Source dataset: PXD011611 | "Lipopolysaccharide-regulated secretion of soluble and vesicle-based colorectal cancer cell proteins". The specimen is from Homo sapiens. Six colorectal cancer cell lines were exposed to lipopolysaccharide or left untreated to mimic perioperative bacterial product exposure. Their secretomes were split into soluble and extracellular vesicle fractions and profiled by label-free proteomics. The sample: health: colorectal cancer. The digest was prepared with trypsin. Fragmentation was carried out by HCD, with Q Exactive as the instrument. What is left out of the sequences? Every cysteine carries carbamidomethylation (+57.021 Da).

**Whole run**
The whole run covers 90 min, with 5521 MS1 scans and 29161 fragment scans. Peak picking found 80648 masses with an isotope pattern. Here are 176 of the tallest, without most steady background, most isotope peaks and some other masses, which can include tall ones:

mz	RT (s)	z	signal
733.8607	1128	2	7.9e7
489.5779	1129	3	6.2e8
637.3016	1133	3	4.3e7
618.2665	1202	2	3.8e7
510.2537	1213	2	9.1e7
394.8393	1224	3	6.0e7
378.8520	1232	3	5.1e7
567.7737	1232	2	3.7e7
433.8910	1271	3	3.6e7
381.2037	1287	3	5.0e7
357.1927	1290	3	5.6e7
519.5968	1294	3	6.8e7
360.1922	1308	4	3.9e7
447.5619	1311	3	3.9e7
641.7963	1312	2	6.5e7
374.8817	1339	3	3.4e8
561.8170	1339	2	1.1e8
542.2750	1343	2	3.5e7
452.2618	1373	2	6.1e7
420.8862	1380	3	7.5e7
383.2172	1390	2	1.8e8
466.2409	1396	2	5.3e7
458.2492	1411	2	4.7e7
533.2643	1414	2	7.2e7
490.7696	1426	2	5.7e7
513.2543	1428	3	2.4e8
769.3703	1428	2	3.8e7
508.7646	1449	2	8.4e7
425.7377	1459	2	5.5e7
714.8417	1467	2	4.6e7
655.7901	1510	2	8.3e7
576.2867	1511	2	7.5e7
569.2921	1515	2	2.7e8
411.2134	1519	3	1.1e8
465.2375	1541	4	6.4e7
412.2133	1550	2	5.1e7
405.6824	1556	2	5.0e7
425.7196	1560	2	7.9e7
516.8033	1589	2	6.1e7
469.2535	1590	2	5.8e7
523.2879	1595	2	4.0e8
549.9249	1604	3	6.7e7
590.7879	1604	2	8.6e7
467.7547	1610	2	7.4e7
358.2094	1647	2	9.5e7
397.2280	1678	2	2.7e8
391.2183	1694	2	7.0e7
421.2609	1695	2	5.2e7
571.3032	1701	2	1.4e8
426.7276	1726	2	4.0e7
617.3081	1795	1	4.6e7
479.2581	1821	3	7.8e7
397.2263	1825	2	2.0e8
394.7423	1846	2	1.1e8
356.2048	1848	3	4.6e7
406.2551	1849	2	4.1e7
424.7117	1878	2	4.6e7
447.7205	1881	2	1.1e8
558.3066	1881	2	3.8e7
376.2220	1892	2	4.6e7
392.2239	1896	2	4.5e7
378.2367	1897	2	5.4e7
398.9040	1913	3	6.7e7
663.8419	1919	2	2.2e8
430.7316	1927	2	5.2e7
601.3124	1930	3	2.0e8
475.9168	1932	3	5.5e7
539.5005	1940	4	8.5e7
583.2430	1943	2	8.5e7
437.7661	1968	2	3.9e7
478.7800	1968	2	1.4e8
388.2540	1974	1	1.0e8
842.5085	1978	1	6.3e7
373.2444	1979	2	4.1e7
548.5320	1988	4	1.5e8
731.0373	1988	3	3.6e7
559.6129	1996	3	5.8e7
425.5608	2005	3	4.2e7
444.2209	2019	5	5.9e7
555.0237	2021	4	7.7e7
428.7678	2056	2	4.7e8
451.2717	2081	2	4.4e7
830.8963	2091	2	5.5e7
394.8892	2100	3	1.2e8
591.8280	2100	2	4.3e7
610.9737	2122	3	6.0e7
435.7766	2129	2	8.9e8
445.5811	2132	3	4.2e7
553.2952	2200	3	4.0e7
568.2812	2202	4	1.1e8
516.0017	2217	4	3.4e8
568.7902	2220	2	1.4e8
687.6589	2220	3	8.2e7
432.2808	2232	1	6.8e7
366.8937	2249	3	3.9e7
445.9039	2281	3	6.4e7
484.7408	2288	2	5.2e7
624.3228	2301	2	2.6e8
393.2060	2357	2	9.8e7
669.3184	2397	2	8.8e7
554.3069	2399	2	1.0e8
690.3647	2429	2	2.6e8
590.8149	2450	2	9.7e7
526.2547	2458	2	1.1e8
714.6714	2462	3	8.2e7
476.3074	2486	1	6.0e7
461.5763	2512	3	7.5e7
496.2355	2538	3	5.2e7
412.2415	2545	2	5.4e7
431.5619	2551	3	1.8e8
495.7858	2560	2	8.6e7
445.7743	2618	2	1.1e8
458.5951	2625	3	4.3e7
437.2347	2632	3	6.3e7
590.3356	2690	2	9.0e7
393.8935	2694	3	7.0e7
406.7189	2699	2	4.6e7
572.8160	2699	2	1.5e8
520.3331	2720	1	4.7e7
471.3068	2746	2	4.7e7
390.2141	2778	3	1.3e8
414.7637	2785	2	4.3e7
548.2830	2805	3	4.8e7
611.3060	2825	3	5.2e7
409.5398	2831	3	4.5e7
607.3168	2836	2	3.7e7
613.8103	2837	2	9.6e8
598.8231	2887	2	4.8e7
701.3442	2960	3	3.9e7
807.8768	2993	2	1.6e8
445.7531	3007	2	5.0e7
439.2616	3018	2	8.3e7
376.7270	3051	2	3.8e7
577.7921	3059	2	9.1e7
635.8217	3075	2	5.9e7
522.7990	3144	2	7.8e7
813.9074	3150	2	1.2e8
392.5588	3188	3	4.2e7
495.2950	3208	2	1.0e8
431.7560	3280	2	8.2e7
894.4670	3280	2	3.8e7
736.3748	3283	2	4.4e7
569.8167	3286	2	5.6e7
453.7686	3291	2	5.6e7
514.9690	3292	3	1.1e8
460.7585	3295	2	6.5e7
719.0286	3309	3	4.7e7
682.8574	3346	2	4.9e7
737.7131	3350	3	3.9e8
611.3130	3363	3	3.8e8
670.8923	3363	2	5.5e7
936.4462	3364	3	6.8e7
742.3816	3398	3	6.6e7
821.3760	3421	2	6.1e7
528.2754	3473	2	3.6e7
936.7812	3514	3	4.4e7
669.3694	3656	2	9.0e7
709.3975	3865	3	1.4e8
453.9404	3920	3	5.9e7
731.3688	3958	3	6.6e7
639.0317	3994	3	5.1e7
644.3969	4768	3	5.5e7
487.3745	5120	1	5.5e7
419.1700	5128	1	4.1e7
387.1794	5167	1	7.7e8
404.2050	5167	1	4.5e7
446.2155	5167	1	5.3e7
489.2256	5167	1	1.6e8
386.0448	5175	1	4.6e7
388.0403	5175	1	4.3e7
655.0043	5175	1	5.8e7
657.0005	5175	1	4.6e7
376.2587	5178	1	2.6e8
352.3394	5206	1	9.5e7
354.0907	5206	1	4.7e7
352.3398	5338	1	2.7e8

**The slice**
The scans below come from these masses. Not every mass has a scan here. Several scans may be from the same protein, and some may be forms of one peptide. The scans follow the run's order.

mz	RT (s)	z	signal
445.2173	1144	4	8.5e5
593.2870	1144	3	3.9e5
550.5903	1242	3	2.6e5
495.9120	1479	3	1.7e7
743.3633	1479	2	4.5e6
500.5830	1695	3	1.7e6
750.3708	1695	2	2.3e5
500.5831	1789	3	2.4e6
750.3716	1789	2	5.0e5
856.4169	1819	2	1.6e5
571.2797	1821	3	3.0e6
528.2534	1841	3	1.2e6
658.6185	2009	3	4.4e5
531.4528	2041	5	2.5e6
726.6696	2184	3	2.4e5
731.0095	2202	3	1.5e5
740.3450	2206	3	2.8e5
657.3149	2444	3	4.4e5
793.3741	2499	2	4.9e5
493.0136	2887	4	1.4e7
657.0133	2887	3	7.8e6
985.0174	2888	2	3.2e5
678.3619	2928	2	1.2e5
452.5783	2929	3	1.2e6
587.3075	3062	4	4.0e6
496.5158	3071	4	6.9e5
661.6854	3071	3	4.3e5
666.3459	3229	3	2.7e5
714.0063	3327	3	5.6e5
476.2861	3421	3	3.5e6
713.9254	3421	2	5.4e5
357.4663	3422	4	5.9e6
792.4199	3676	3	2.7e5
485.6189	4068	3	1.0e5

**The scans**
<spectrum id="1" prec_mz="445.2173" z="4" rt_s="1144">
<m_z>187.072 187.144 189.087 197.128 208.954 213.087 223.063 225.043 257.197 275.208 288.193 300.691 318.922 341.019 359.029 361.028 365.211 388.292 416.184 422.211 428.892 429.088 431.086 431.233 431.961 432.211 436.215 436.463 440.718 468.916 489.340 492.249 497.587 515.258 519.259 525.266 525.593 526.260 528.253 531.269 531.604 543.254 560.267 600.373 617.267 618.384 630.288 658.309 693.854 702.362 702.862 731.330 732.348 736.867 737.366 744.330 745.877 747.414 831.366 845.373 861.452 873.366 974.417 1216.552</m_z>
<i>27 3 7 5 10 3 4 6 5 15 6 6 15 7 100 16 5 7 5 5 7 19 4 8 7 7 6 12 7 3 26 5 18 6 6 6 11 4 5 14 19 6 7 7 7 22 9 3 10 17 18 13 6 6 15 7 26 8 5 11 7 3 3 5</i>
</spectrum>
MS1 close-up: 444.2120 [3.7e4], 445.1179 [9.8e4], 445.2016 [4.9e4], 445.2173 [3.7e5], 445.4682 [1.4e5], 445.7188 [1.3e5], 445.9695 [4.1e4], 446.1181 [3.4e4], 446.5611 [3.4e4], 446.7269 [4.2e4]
Peptide: GETSGRVDDNEETIKK, 0.90
Source protein: Adenylate kinase isoenzyme 1 (AK1, P00568)
Marked peaks:
275.21  y(2)
388.29  y(3)
489.34  y(4)
618.38  y(5)
431.23  y(7)++
702.36  y(12)++
745.88  y(13)++
497.59  y(13)+++
531.27  y(14)+++
187.07  b(2)
257.20  y(2)-H2O
600.37  y(5)-H2O
300.69  y(5)-H2O++
365.21  y(6)-H2O++
693.85  y(12)-NH3++
736.87  y(13)-H2O++
737.37  y(13)-NH3++
440.72  prec-H2O++++
531.60  y(14)+++ isotope
702.86  y(12)++ isotope

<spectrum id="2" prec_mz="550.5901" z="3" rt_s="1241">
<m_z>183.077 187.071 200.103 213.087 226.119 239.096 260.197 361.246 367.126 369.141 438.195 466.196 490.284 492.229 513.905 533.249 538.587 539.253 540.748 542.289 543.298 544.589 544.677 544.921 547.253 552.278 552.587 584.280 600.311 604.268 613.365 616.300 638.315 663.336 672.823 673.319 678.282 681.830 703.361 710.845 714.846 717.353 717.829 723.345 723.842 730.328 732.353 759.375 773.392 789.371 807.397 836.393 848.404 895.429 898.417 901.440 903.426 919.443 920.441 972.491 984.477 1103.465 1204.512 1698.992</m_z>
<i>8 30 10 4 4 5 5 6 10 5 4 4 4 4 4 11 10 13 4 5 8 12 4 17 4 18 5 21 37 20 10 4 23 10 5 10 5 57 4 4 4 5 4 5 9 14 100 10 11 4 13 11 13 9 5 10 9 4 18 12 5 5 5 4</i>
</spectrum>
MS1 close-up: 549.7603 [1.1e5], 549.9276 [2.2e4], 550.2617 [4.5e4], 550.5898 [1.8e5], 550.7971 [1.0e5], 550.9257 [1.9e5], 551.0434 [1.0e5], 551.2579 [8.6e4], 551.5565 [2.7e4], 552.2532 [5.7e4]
Against scan 1, this peptide measures about 128.09 Da lighter. Shared peaks include that scan's b(2). Moved by the same mass, divided by the ion's charge: that scan's y(3) to 260.20 (y(2) here), y(4) to 361.25 (y(3) here), y(5) to 490.28 (y(4) here), y(12)++ to 638.32 (y(11)++ here), y(13)++ to 681.83 (y(12)++ here).
Peptide: GETSGRVDDNEETIK, 0.99
Source protein: Adenylate kinase isoenzyme 1 (AK1, P00568)
Marked peaks:
260.20  y(2)
361.25  y(3)
490.28  y(4)
848.40  y(7)
638.32  y(11)++
681.83  y(12)++
732.35  y(13)++
187.07  b(2)
672.82  y(12)-H2O++
673.32  y(12)-NH3++
723.35  y(13)-H2O++
723.84  y(13)-NH3++
544.59  prec-H2O+++
544.92  prec-NH3+++

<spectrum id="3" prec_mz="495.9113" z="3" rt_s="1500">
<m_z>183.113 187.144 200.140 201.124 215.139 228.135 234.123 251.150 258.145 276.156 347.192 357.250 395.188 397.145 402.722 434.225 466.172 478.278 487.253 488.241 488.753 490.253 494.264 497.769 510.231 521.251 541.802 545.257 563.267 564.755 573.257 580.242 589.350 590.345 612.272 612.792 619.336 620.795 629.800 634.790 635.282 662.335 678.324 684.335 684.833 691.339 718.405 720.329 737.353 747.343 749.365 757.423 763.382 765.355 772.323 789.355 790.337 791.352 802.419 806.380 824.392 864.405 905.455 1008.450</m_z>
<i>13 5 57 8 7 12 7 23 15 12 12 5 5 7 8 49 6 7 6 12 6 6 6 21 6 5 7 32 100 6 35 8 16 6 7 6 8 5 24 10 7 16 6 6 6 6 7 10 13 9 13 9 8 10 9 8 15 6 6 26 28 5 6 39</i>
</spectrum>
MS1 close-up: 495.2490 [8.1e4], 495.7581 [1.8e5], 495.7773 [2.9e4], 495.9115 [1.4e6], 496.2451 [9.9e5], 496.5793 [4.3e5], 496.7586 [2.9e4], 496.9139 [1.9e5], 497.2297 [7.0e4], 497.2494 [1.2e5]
Peptide: NIIHGSDSVESAEK, 0.99
Source protein: Nucleoside diphosphate kinase A (NME1, P15531)
Marked peaks:
276.16  y(2)
347.19  y(3)
434.23  y(4)
563.27  y(5)
662.34  y(6)
749.37  y(7)
1008.45  y(10)
573.26  y(11)++
629.80  y(12)++
228.14  b(2)
478.28  b(4)
737.35  b(7)
824.39  b(8)
258.15  y(2)-H2O
545.26  y(5)-H2O
620.80  y(12)-H2O++
720.33  b(7)-NH3
806.38  b(8)-H2O
905.46  b(9)-H2O
200.14  a(2)
251.15  internal IH
397.15  internal HGSD

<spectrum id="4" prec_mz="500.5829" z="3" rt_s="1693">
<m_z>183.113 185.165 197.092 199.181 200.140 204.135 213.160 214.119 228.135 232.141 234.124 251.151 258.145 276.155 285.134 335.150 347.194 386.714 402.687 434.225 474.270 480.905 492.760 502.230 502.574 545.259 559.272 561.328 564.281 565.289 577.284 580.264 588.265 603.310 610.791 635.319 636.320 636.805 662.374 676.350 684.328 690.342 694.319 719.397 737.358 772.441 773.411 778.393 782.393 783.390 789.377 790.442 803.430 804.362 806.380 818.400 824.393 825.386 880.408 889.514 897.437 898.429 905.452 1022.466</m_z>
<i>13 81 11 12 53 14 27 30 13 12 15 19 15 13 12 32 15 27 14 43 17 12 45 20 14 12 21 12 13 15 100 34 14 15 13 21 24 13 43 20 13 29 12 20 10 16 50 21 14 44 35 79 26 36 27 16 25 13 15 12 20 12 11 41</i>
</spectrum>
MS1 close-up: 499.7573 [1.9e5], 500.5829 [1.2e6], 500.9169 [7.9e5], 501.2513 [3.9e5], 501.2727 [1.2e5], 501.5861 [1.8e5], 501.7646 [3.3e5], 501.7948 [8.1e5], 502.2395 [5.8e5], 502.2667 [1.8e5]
Compared with scan 3, this peptide measures about 14.01 Da heavier. Shared peaks include scan 3's b(2), b(7), b(8), y(2), y(3) and y(4). Moved by the same mass, divided by the ion's charge: that scan's y(5) to 577.28, y(6) to 676.35, y(10) to 1022.47, y(11)++ to 580.26, y(12)++ to 636.81.
Peptide: NIIHGSDSVE(me)SAEK, 0.90
Source protein: Nucleoside diphosphate kinase A (NME1, P15531)
Marked peaks:
276.16  y(2)
347.19  y(3)
434.23  y(4)
577.28  y(5)
676.35  y(6)
1022.47  y(10)
580.26  y(11)++
636.81  y(12)++
228.14  b(2)
737.36  b(7)
824.39  b(8)
258.15  y(2)-H2O
559.27  y(5)-H2O
806.38  b(8)-H2O
905.45  b(9)-H2O
200.14  a(2)

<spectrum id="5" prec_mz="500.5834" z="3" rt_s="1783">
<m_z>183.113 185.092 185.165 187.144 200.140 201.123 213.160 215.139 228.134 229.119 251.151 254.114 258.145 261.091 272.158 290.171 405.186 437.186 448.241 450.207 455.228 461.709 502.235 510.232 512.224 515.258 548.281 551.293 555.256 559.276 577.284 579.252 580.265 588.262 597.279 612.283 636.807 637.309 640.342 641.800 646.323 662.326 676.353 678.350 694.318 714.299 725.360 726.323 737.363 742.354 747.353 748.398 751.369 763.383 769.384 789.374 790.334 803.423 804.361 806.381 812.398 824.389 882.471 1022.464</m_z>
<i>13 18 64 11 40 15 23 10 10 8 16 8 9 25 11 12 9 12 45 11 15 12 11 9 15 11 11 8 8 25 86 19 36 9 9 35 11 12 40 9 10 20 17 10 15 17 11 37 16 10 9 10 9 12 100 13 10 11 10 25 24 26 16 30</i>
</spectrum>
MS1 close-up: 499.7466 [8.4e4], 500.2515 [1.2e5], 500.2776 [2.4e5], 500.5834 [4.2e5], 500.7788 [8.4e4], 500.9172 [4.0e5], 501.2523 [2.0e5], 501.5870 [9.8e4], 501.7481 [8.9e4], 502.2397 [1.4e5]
The same precursor as scan 4. A modification may sit on another residue here, which would move the fragments between the two sites. Recurring here: that scan's b(2), b(7), b(8), y(5), y(6), y(10), y(11)++ and y(12)++.
Peptide: NIIHGSDSVESAE(me)K, 0.90
Source protein: Nucleoside diphosphate kinase A (NME1, P15531)
Marked peaks:
290.17  y(2)
448.24  y(4)
577.28  y(5)
676.35  y(6)
763.38  y(7)
1022.46  y(10)
580.27  y(11)++
636.81  y(12)++
228.13  b(2)
737.36  b(7)
824.39  b(8)
272.16  y(2)-H2O
559.28  y(5)-H2O
806.38  b(8)-H2O
597.28  b(12)-NH3++
200.14  a(2)
637.31  y(12)++ isotope

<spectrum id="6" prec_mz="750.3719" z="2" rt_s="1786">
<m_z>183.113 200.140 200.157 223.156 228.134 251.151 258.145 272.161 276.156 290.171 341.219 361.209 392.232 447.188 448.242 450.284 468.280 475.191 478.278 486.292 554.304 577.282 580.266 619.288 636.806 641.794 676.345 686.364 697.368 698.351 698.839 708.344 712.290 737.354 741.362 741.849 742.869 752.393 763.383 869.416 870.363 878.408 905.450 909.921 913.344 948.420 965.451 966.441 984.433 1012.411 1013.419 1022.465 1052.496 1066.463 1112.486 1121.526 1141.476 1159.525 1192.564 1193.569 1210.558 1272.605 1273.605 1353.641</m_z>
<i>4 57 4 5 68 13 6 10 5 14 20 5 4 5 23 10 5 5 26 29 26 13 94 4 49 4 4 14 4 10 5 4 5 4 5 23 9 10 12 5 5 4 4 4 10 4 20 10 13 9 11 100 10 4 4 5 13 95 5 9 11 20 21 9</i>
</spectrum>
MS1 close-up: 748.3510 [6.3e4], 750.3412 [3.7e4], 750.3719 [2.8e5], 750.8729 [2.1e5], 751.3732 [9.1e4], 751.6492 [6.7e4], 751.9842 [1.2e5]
The same neutral mass as scan 5, at another charge and at about the same time. Shared peaks include scan 5's y(2), y(4), y(5), y(6), y(7), y(10), y(11)++ and y(12)++.
Peptide: NIIHGSDSVESAE(me)K, 0.90
Source protein: Nucleoside diphosphate kinase A (NME1, P15531)
Marked peaks:
290.17  y(2)
361.21  y(3)
448.24  y(4)
577.28  y(5)
676.35  y(6)
763.38  y(7)
878.41  y(8)
965.45  y(9)
1022.47  y(10)
1159.53  y(11)
580.27  y(11)++
1272.61  y(12)
636.81  y(12)++
228.13  b(2)
341.22  b(3)
478.28  b(4)
737.35  b(7)
1052.50  b(10)
1210.56  b(12)
1353.64  b(13)
272.16  y(2)-H2O
948.42  y(9)-NH3
905.45  b(9)-H2O
1121.53  b(11)-H2O
1192.56  b(12)-H2O
200.14  a(2)
450.28  a(4)
741.36  prec-H2O++
741.85  prec-NH3++
223.16  internal IH-CO
251.15  internal IH
1273.61  y(12) isotope

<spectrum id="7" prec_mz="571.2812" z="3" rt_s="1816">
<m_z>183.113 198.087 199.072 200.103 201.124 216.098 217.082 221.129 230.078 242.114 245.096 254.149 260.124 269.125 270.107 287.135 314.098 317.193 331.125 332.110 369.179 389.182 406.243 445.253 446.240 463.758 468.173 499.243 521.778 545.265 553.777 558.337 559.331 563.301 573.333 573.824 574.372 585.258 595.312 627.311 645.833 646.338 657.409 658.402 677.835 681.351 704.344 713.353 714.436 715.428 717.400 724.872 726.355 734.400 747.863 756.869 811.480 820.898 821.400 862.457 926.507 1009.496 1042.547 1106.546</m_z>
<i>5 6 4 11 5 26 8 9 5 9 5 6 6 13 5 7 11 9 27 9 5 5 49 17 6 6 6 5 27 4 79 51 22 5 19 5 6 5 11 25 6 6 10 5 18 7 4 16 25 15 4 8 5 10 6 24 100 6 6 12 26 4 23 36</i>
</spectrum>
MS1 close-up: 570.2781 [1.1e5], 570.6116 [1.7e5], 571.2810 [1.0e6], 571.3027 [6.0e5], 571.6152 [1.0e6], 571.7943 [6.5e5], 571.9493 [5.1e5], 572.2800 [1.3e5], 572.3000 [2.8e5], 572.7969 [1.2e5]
Peptide: AGASATFPM(ox)QCSALRK, 0.99
Source protein: Eukaryotic translation initiation factor 5A-1 (EIF5A, P63241) (or a close relative)
Marked peaks:
574.37  y(5)
734.40  y(6)
862.46  y(7)
1009.50  y(8)
1106.55  y(9)
553.78  y(9)++
627.31  y(10)++
677.84  y(11)++
713.35  y(12)++
756.87  y(13)++
820.90  y(15)++
200.10  b(3)
287.14  b(4)
1042.55  y(9)-CH4SO
521.78  y(9)-CH4SO++
545.27  y(9)-NH3++
595.31  y(10)-CH4SO++
645.83  y(11)-CH4SO++
681.35  y(12)-CH4SO++
704.34  y(12)-H2O++
724.87  y(13)-CH4SO++
747.86  y(13)-H2O++
269.13  b(4)-H2O
198.09  internal GAS-H2O
216.10  internal GAS
242.11  internal SAT-H2O
260.12  internal SAT
646.34  y(11)-CH4SO++ isotope
821.40  y(15)++ isotope

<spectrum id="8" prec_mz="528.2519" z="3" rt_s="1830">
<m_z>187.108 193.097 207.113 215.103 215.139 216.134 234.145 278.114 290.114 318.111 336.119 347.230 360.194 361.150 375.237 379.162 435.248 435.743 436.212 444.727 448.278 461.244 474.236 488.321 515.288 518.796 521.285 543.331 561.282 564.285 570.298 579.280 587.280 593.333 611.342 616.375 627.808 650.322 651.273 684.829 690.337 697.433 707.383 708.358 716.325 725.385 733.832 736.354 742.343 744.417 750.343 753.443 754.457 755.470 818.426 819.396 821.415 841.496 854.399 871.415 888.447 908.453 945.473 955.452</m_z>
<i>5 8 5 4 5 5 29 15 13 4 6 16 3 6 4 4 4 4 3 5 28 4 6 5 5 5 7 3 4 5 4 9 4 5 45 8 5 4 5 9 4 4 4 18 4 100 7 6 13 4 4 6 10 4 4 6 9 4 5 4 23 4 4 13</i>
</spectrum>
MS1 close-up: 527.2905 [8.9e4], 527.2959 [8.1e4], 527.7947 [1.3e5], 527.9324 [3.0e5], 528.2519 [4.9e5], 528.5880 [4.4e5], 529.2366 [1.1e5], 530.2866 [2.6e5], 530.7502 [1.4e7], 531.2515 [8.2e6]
Peptide: VDNDE(me)NEHQLSLR, 0.20; else VDNDENE(me)HQLSLR, 0.20
These differ only in where the modification sits.
Source protein: Nucleophosmin (NPM1, P06748), if the peptide is right
Marked peaks for the first candidate:
375.24  y(3)
488.32  y(4)
616.38  y(5)
753.44  y(6)
570.30  y(9)++
627.81  y(10)++
684.83  y(11)++
742.34  y(12)++
215.10  b(2)
733.83  y(12)-NH3++
187.11  a(2)

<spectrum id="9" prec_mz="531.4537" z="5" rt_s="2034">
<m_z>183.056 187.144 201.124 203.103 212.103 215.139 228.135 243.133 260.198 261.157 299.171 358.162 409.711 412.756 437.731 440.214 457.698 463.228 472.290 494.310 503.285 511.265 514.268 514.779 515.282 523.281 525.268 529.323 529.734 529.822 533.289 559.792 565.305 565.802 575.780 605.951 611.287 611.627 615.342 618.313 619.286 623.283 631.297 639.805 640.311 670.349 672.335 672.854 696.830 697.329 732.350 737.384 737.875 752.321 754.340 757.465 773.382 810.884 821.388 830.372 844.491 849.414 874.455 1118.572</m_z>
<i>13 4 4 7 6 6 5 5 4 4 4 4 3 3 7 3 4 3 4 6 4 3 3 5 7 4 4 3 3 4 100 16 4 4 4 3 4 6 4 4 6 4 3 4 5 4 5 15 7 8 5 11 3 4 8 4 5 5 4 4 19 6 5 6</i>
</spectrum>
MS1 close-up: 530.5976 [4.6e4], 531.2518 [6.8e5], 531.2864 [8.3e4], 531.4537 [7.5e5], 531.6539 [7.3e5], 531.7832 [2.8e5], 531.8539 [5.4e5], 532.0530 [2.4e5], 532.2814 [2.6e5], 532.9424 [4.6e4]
Peptide: TTCTKTQPNLDNCPFHDQPHLK isolated at M+1, 0.90
Source protein: Cystatin-C (CST3, P01034)
Marked peaks:
260.20  y(2)
494.31  y(4)
874.46  y(7)
437.73  y(7)++
511.27  y(8)++
1118.57  y(9)
559.79  y(9)++
639.81  y(10)++
696.83  y(11)++
754.34  y(12)++
810.88  y(13)++
611.29  y(15)+++
203.10  b(2)
821.39  b(7)
631.30  y(10)-NH3++
440.21  internal PNLD
611.63  y(15)+++ isotope
640.31  y(10)++ isotope
697.33  y(11)++ isotope

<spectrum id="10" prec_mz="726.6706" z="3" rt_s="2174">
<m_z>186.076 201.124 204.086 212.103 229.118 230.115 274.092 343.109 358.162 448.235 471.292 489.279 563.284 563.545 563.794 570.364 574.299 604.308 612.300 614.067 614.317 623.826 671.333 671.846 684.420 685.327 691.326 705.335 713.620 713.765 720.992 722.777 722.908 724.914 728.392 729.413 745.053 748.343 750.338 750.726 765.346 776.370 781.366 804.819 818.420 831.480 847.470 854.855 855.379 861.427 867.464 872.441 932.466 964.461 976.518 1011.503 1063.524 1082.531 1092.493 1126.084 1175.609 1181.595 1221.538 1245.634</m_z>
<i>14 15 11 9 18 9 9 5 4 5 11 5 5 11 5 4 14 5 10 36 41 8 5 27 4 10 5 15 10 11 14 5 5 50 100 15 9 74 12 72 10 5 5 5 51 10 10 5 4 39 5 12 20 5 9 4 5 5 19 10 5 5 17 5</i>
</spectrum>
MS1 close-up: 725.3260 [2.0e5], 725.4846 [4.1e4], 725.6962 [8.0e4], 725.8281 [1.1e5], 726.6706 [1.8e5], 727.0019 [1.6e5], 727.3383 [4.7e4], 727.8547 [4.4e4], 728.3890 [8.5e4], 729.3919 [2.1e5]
Peptide: not identified

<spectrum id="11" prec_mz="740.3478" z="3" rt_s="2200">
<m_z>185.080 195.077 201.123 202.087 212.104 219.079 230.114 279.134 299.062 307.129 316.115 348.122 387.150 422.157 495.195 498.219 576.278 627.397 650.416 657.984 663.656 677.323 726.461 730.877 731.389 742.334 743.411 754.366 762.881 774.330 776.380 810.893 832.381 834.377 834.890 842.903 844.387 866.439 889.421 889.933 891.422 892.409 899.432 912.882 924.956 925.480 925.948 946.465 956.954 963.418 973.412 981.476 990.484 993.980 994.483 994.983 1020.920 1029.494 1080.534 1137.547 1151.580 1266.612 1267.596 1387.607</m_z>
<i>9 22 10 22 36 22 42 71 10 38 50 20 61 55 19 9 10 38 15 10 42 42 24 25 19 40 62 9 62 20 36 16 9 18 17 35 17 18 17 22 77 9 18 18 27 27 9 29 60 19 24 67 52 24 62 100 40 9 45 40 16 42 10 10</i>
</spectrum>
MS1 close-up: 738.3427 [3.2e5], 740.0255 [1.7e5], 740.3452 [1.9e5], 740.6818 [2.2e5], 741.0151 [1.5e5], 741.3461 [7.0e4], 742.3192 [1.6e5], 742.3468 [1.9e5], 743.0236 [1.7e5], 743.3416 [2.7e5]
Peptide: YE(me)DICPSTHNM(ox)DVPNIKR, 0.40
Source protein: Eukaryotic translation initiation factor 5A-1 (EIF5A, P63241) (or a close relative), if the peptide is right
Marked peaks:
627.40  y(5)
726.46  y(6)
762.88  y(13)++
842.90  y(14)++
899.43  y(15)++
956.95  y(16)++
307.13  b(2)
422.16  b(3)
754.37  y(13)-NH3++
834.38  y(14)-NH3++
924.96  y(16)-CH4SO++
279.13  a(2)

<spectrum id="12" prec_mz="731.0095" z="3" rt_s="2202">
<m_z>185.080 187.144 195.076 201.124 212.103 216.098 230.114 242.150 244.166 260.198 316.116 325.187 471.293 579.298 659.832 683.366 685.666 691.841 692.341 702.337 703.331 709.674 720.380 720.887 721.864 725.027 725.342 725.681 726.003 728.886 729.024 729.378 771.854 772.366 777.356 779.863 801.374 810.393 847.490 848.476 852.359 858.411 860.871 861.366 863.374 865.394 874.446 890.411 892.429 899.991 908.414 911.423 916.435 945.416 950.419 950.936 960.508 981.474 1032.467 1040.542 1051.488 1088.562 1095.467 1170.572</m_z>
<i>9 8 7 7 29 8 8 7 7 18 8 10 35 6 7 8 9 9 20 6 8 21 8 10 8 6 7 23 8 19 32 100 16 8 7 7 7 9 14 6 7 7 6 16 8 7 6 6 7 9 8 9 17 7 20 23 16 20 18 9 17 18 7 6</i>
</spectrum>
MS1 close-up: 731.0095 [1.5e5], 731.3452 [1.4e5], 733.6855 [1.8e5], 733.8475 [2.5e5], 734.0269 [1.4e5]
Peptide: unidentified

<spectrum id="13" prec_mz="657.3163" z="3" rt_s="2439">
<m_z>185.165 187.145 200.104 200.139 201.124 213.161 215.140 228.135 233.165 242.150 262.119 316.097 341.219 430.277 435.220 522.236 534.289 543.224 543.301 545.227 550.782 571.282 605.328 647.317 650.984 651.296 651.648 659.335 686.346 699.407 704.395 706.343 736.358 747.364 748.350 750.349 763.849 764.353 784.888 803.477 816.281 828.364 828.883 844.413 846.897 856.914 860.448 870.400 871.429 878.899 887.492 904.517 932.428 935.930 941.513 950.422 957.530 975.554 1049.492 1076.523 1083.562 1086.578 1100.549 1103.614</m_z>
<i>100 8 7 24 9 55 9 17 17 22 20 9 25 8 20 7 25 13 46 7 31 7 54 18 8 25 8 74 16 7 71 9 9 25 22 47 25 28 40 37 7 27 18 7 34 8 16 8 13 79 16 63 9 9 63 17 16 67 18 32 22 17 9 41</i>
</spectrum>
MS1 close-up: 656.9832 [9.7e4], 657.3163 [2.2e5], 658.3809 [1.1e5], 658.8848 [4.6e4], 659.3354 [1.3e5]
Peptide: unassigned

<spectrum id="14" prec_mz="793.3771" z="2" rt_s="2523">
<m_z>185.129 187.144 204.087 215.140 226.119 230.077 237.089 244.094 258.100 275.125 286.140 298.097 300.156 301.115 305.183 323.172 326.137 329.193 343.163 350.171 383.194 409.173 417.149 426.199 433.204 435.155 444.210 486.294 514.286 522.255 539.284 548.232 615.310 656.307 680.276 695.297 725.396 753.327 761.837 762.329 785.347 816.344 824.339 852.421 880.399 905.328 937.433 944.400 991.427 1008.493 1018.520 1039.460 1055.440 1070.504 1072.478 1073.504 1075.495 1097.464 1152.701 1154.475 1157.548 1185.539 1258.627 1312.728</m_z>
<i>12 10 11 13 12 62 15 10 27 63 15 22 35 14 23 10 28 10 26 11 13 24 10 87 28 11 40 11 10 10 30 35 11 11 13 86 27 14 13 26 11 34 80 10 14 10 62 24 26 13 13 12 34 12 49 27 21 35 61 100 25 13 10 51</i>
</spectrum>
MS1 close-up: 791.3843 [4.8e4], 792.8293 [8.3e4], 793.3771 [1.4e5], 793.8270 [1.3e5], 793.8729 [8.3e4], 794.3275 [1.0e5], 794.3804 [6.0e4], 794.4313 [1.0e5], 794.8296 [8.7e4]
Peptide: LADTLQQCFM(ox)NTK, 0.90
Source protein: FYVE and coiled-coil domain-containing protein 1 (FYCO1, Q9BQS8)
Marked peaks:
656.31  y(5)
816.34  y(6)
944.40  y(7)
1185.54  y(9)
185.13  b(2)
300.16  b(3)
514.29  b(5)
880.40  y(7)-CH4SO
1055.44  y(8)-NH3
383.19  b(4)-H2O
486.29  a(5)
Another precursor seems to contribute: LDGM(ox)GCLEFDEER/2 at m/z 793.83, with b(3) 286.14, y(3) 433.20, y(4) 548.23, y(5) 695.30, y(6) 824.34, y(7) 937.43, y(8) 1097.46, y(9) 1154.48

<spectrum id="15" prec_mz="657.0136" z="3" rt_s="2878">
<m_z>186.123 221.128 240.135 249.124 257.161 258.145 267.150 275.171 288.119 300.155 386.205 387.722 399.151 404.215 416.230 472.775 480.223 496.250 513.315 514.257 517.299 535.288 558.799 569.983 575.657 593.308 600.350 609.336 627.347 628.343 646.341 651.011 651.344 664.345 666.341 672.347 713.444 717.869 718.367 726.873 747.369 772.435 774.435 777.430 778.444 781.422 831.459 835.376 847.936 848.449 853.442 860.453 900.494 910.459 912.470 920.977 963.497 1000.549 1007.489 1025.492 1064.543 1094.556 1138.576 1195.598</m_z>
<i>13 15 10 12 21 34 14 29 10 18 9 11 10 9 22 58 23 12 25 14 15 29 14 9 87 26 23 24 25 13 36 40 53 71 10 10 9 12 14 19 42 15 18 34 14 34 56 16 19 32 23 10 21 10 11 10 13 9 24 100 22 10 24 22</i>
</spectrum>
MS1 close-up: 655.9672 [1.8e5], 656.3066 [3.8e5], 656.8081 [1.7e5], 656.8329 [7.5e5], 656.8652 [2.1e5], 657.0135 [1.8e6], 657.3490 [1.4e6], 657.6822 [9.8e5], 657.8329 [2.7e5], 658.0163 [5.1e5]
Peptide: EDLRLPEGDLGKEIEQK, 0.99
Source protein: Eukaryotic translation initiation factor 5A-1 (EIF5A, P63241) (or a close relative)
Marked peaks:
275.17  y(2)
404.22  y(3)
517.30  y(4)
646.34  y(5)
774.44  y(6)
387.72  y(6)++
831.46  y(7)
416.23  y(7)++
472.78  y(8)++
558.80  y(10)++
575.66  y(15)+++
627.35  b(5)
853.44  b(7)
910.46  b(8)
1025.49  b(9)
1138.58  b(10)
1195.60  b(11)
726.87  b(13)++
847.94  b(15)++
257.16  y(2)-H2O
258.15  y(2)-NH3
386.21  y(3)-H2O
496.25  b(4)-H2O
249.12  b(4)-NH3++
609.34  b(5)-H2O
1007.49  b(9)-H2O
717.87  b(13)-H2O++
651.01  prec-H2O+++
651.34  prec-NH3+++
186.12  internal GK
399.15  internal PEGD
718.37  b(13)-H2O++ isotope

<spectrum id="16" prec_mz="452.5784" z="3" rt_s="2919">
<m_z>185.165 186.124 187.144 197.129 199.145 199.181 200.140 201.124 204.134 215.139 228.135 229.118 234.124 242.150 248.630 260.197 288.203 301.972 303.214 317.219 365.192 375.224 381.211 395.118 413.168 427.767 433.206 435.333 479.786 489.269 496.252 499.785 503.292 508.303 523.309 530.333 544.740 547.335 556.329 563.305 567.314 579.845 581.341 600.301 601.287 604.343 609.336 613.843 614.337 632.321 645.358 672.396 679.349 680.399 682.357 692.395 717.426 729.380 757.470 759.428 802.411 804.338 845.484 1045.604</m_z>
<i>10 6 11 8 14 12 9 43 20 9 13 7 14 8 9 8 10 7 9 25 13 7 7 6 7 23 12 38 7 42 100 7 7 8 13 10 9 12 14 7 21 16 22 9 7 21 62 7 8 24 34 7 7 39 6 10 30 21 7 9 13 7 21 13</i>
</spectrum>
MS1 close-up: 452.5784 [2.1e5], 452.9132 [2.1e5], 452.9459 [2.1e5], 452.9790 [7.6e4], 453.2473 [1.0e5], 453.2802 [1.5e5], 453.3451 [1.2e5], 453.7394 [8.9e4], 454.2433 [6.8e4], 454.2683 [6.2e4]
Peptide: EDLRLPE(me)GDLGK, 0.85
Source protein: Eukaryotic translation initiation factor 5A-1 (EIF5A, P63241) (or a close relative)
Marked peaks:
204.13  y(2)
317.22  y(3)
489.27  y(5)
632.32  y(6)
729.38  y(7)
365.19  y(7)++
499.79  y(9)++
556.33  y(10)++
613.84  y(11)++
186.12  y(2)-H2O
496.25  b(4)-H2O
248.63  b(4)-H2O++
609.34  b(5)-H2O
413.17  internal PE(me)GD

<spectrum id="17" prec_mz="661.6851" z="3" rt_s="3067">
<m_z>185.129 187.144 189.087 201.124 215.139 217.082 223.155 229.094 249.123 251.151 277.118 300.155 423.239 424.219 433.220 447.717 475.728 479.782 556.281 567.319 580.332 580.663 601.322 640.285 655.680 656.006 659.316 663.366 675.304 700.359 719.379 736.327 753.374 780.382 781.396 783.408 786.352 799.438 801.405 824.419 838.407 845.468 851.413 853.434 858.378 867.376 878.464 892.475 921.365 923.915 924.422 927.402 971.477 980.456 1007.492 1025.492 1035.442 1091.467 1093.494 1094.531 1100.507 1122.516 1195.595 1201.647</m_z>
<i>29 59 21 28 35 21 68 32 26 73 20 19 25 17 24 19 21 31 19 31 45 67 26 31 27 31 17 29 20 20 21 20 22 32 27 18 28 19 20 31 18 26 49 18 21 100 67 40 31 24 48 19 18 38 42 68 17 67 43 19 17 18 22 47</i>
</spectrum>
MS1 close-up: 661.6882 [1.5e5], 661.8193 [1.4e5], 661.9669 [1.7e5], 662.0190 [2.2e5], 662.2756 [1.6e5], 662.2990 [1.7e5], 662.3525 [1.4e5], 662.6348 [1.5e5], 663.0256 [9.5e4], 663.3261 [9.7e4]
Peptide: EDLRLPEGDLGKEIE(me)QK, 0.30; else EDLRLPEGDLGKE(me)IEQK, 0.05
These differ only in where the modification sits.
Source protein: Eukaryotic translation initiation factor 5A-1 (EIF5A, P63241) (or a close relative), if the peptide is right
Marked peaks for the first candidate:
845.47  y(7)
423.24  y(7)++
479.78  y(8)++
853.43  b(7)
1025.49  b(9)
1195.60  b(11)
783.41  b(14)++
249.12  b(4)-NH3++
1007.49  b(9)-H2O
217.08  a(2)
655.68  prec-H2O+++
656.01  prec-NH3+++

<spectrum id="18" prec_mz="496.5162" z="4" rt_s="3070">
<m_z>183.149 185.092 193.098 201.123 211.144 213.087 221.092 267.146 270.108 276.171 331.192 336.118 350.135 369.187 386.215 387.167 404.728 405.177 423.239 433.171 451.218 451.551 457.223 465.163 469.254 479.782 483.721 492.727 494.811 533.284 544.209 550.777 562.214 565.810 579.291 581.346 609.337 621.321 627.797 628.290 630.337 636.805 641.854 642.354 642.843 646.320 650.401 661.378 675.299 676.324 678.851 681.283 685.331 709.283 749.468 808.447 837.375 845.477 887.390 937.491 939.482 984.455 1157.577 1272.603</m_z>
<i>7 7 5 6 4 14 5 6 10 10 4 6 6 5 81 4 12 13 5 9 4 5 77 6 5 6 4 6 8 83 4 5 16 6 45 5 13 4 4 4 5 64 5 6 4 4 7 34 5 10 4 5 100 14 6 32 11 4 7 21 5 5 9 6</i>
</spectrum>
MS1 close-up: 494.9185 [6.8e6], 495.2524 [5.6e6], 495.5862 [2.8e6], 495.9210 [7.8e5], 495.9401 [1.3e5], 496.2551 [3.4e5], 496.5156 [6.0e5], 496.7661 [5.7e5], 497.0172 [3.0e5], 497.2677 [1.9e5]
Peptide: EDLRLPEGDLGKEIE(me)QK, 0.20; else EDLRLPEGDLGKE(me)IEQK, 0.20
These differ only in where the modification sits.
Source protein: Eukaryotic translation initiation factor 5A-1 (EIF5A, P63241) (or a close relative), if the peptide is right
Marked peaks for the first candidate:
845.48  y(7)
423.24  y(7)++
479.78  y(8)++
565.81  y(10)++
630.34  y(11)++
678.85  y(12)++
642.35  y(5)-H2O
386.22  y(6)-NH3++
621.32  y(11)-H2O++
609.34  b(5)-H2O

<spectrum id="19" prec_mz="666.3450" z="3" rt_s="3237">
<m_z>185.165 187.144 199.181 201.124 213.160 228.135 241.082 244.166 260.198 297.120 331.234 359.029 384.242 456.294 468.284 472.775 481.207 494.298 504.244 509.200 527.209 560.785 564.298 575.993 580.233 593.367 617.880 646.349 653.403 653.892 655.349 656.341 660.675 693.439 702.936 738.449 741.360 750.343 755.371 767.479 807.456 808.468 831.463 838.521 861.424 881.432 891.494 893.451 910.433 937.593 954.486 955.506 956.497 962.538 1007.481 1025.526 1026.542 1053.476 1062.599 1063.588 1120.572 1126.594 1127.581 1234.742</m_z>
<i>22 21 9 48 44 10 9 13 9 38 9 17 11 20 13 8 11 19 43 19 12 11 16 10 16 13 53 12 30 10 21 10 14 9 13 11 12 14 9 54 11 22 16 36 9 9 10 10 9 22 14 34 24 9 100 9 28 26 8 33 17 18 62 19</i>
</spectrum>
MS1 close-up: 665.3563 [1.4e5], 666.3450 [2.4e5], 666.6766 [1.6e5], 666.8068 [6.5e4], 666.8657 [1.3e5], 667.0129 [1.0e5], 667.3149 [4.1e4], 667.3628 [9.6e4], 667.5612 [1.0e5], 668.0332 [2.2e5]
Peptide: no confident match

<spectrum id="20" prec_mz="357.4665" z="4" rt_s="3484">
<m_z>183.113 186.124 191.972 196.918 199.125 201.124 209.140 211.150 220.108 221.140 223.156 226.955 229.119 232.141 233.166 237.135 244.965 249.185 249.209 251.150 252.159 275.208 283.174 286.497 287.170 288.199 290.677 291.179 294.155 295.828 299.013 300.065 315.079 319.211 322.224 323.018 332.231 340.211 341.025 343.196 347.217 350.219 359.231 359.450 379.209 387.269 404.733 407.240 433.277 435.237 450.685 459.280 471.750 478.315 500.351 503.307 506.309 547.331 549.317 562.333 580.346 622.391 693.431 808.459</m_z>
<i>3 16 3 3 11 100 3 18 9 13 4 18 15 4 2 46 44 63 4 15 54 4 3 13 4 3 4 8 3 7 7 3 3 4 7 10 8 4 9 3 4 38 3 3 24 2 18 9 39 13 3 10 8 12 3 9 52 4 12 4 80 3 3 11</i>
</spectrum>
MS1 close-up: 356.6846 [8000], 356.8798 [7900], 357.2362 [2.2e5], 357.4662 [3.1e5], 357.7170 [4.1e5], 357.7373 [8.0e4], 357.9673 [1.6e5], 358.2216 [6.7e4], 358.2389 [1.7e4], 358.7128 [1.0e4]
Peptide: VHLVGIDIFTGKK, 0.99
Source protein: Eukaryotic translation initiation factor 5A-1 (EIF5A, P63241) (or a close relative)
Marked peaks:
275.21  y(2)
332.23  y(3)
433.28  y(4)
580.35  y(5)
290.68  y(5)++
693.43  y(6)
347.22  y(6)++
808.46  y(7)
404.73  y(7)++
237.14  b(2)
350.22  b(3)
506.31  b(5)
562.33  y(5)-H2O
209.14  a(2)
322.22  a(3)
478.32  a(5)
287.17  internal TGK
407.24  internal HLVG

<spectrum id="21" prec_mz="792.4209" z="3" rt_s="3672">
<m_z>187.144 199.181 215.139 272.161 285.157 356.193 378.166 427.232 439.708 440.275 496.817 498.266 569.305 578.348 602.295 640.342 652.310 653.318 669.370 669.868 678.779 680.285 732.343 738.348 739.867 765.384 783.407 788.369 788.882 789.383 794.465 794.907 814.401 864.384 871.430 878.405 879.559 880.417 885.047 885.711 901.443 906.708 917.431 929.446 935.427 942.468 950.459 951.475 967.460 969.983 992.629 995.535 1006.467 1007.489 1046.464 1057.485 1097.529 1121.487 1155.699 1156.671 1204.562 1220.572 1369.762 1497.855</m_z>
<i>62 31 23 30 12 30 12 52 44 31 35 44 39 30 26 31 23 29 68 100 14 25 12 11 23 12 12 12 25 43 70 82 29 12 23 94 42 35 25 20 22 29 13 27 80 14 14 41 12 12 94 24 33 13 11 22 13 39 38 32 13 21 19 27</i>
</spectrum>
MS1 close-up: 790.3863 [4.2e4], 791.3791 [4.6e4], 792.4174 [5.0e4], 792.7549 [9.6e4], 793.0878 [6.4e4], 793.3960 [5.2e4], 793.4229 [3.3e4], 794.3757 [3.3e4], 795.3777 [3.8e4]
Peptide: RIGQPTLLLYVDAGPETM(ox)TQR, 0.90
Source protein: Adenylate kinase isoenzyme 1 (AK1, P00568)
Marked peaks:
652.31  y(5)
878.41  y(7)
439.71  y(7)++
935.43  y(8)
1006.47  y(9)
1121.49  y(10)
1220.57  y(11)
440.28  b(8)++
992.63  b(9)
496.82  b(9)++
1155.70  b(10)
578.35  b(10)++
1497.86  b(14)
871.43  y(8)-CH4SO
942.47  y(9)-CH4SO
378.17  internal YVD

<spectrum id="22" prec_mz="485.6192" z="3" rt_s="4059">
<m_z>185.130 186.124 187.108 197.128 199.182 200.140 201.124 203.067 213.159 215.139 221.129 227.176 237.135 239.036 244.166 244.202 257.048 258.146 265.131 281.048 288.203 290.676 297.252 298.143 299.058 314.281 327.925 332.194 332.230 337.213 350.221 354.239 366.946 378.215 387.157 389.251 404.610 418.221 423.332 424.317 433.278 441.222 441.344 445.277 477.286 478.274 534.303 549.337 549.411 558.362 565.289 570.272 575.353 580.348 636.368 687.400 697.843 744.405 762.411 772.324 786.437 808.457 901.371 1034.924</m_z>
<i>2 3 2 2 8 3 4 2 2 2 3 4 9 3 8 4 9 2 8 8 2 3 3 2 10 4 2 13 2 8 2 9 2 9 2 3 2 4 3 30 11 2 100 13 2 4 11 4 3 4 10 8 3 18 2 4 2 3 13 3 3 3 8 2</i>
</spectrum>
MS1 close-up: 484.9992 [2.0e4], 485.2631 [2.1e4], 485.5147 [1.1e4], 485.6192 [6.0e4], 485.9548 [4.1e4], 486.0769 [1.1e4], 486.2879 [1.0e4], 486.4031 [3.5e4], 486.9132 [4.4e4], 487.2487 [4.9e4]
Relative to scan 20, this peptide measures about 28.00 Da heavier. The peaks in common include scan 20's y(3), y(4), y(5), y(5)++ and y(7). Moved by the same mass: that scan's b(2) to 265.13, b(3) to 378.22, b(5) to 534.30.
Peptide: (fo)-VHLVGIDIFTGKK, 0.85
Source protein: Eukaryotic translation initiation factor 5A-1 (EIF5A, P63241) (or a close relative)
Marked peaks:
332.23  y(3)
433.28  y(4)
580.35  y(5)
290.68  y(5)++
808.46  y(7)
265.13  b(2)
378.22  b(3)
477.29  b(4)
534.30  b(5)
762.41  b(7)
744.41  b(7)-H2O
237.14  a(2)
350.22  a(3)

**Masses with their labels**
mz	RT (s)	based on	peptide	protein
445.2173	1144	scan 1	GETSGRVDDNEETIKK	AK1
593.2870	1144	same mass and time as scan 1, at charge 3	GETSGRVDDNEETIKK	AK1
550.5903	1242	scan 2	GETSGRVDDNEETIK	AK1
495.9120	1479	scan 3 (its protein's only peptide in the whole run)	NIIHGSDSVESAEK	NME1 (rests on one peptide)
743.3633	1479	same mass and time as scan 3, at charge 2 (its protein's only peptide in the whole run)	NIIHGSDSVESAEK	NME1 (rests on one peptide)
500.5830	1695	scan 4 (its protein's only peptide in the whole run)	NIIHGSDSVE(me)SAEK	NME1 (rests on one peptide)
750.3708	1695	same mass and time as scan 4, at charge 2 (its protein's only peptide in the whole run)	NIIHGSDSVE(me)SAEK	NME1 (rests on one peptide)
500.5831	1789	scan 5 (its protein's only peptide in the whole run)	NIIHGSDSVESAE(me)K	NME1 (rests on one peptide)
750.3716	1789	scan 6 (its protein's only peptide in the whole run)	NIIHGSDSVESAE(me)K	NME1 (rests on one peptide)
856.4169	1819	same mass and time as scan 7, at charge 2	AGASATFPM(ox)QCSALRK	EIF5A (or a close relative)
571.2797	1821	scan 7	AGASATFPM(ox)QCSALRK	EIF5A (or a close relative)
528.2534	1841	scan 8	VDNDE(me)NEHQLSLR (only a guess)	NPM1, if the peptide is right
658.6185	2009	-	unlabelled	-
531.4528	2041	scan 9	TTCTKTQPNLDNCPFHDQPHLK isolated at M+1	CST3
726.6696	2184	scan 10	unlabelled	-
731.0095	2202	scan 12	unlabelled	-
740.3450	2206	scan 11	YE(me)DICPSTHNM(ox)DVPNIKR (only a guess)	EIF5A (or a close relative), if the peptide is right
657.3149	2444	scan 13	unlabelled	-
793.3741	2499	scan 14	LADTLQQCFM(ox)NTK	FYCO1
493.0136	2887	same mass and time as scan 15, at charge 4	EDLRLPEGDLGKEIEQK	EIF5A (or a close relative)
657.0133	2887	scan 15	EDLRLPEGDLGKEIEQK	EIF5A (or a close relative)
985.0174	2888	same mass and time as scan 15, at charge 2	EDLRLPEGDLGKEIEQK	EIF5A (or a close relative)
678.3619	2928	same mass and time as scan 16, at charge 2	EDLRLPE(me)GDLGK	EIF5A (or a close relative)
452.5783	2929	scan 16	EDLRLPE(me)GDLGK	EIF5A (or a close relative)
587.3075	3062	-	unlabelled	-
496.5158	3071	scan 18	EDLRLPEGDLGKEIE(me)QK (only a guess)	EIF5A (or a close relative), if the peptide is right
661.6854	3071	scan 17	EDLRLPEGDLGKEIE(me)QK (only a guess)	EIF5A (or a close relative), if the peptide is right
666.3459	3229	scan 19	unlabelled	-
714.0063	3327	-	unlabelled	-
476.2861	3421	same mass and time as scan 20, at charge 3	VHLVGIDIFTGKK	EIF5A (or a close relative)
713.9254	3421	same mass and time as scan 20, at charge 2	VHLVGIDIFTGKK	EIF5A (or a close relative)
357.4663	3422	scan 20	VHLVGIDIFTGKK	EIF5A (or a close relative)
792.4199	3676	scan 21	RIGQPTLLLYVDAGPETM(ox)TQR	AK1
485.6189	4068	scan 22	(fo)-VHLVGIDIFTGKK	EIF5A (or a close relative)

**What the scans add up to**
- Scans 1, 2 and 21: 3 peptides of Adenylate kinase isoenzyme 1 (AK1, P00568). These scans cover residues 108-128 and 133-148 of its 194 residues.
- Scans 7, 15, 16, 20 and 22: 4 peptides of Eukaryotic translation initiation factor 5A-1 (EIF5A, P63241). These scans cover residues 12-27, 56-68 and 110-126 of its 154 residues. Each could also come from a close relative. Scans 11, 17 and 18 may belong here too.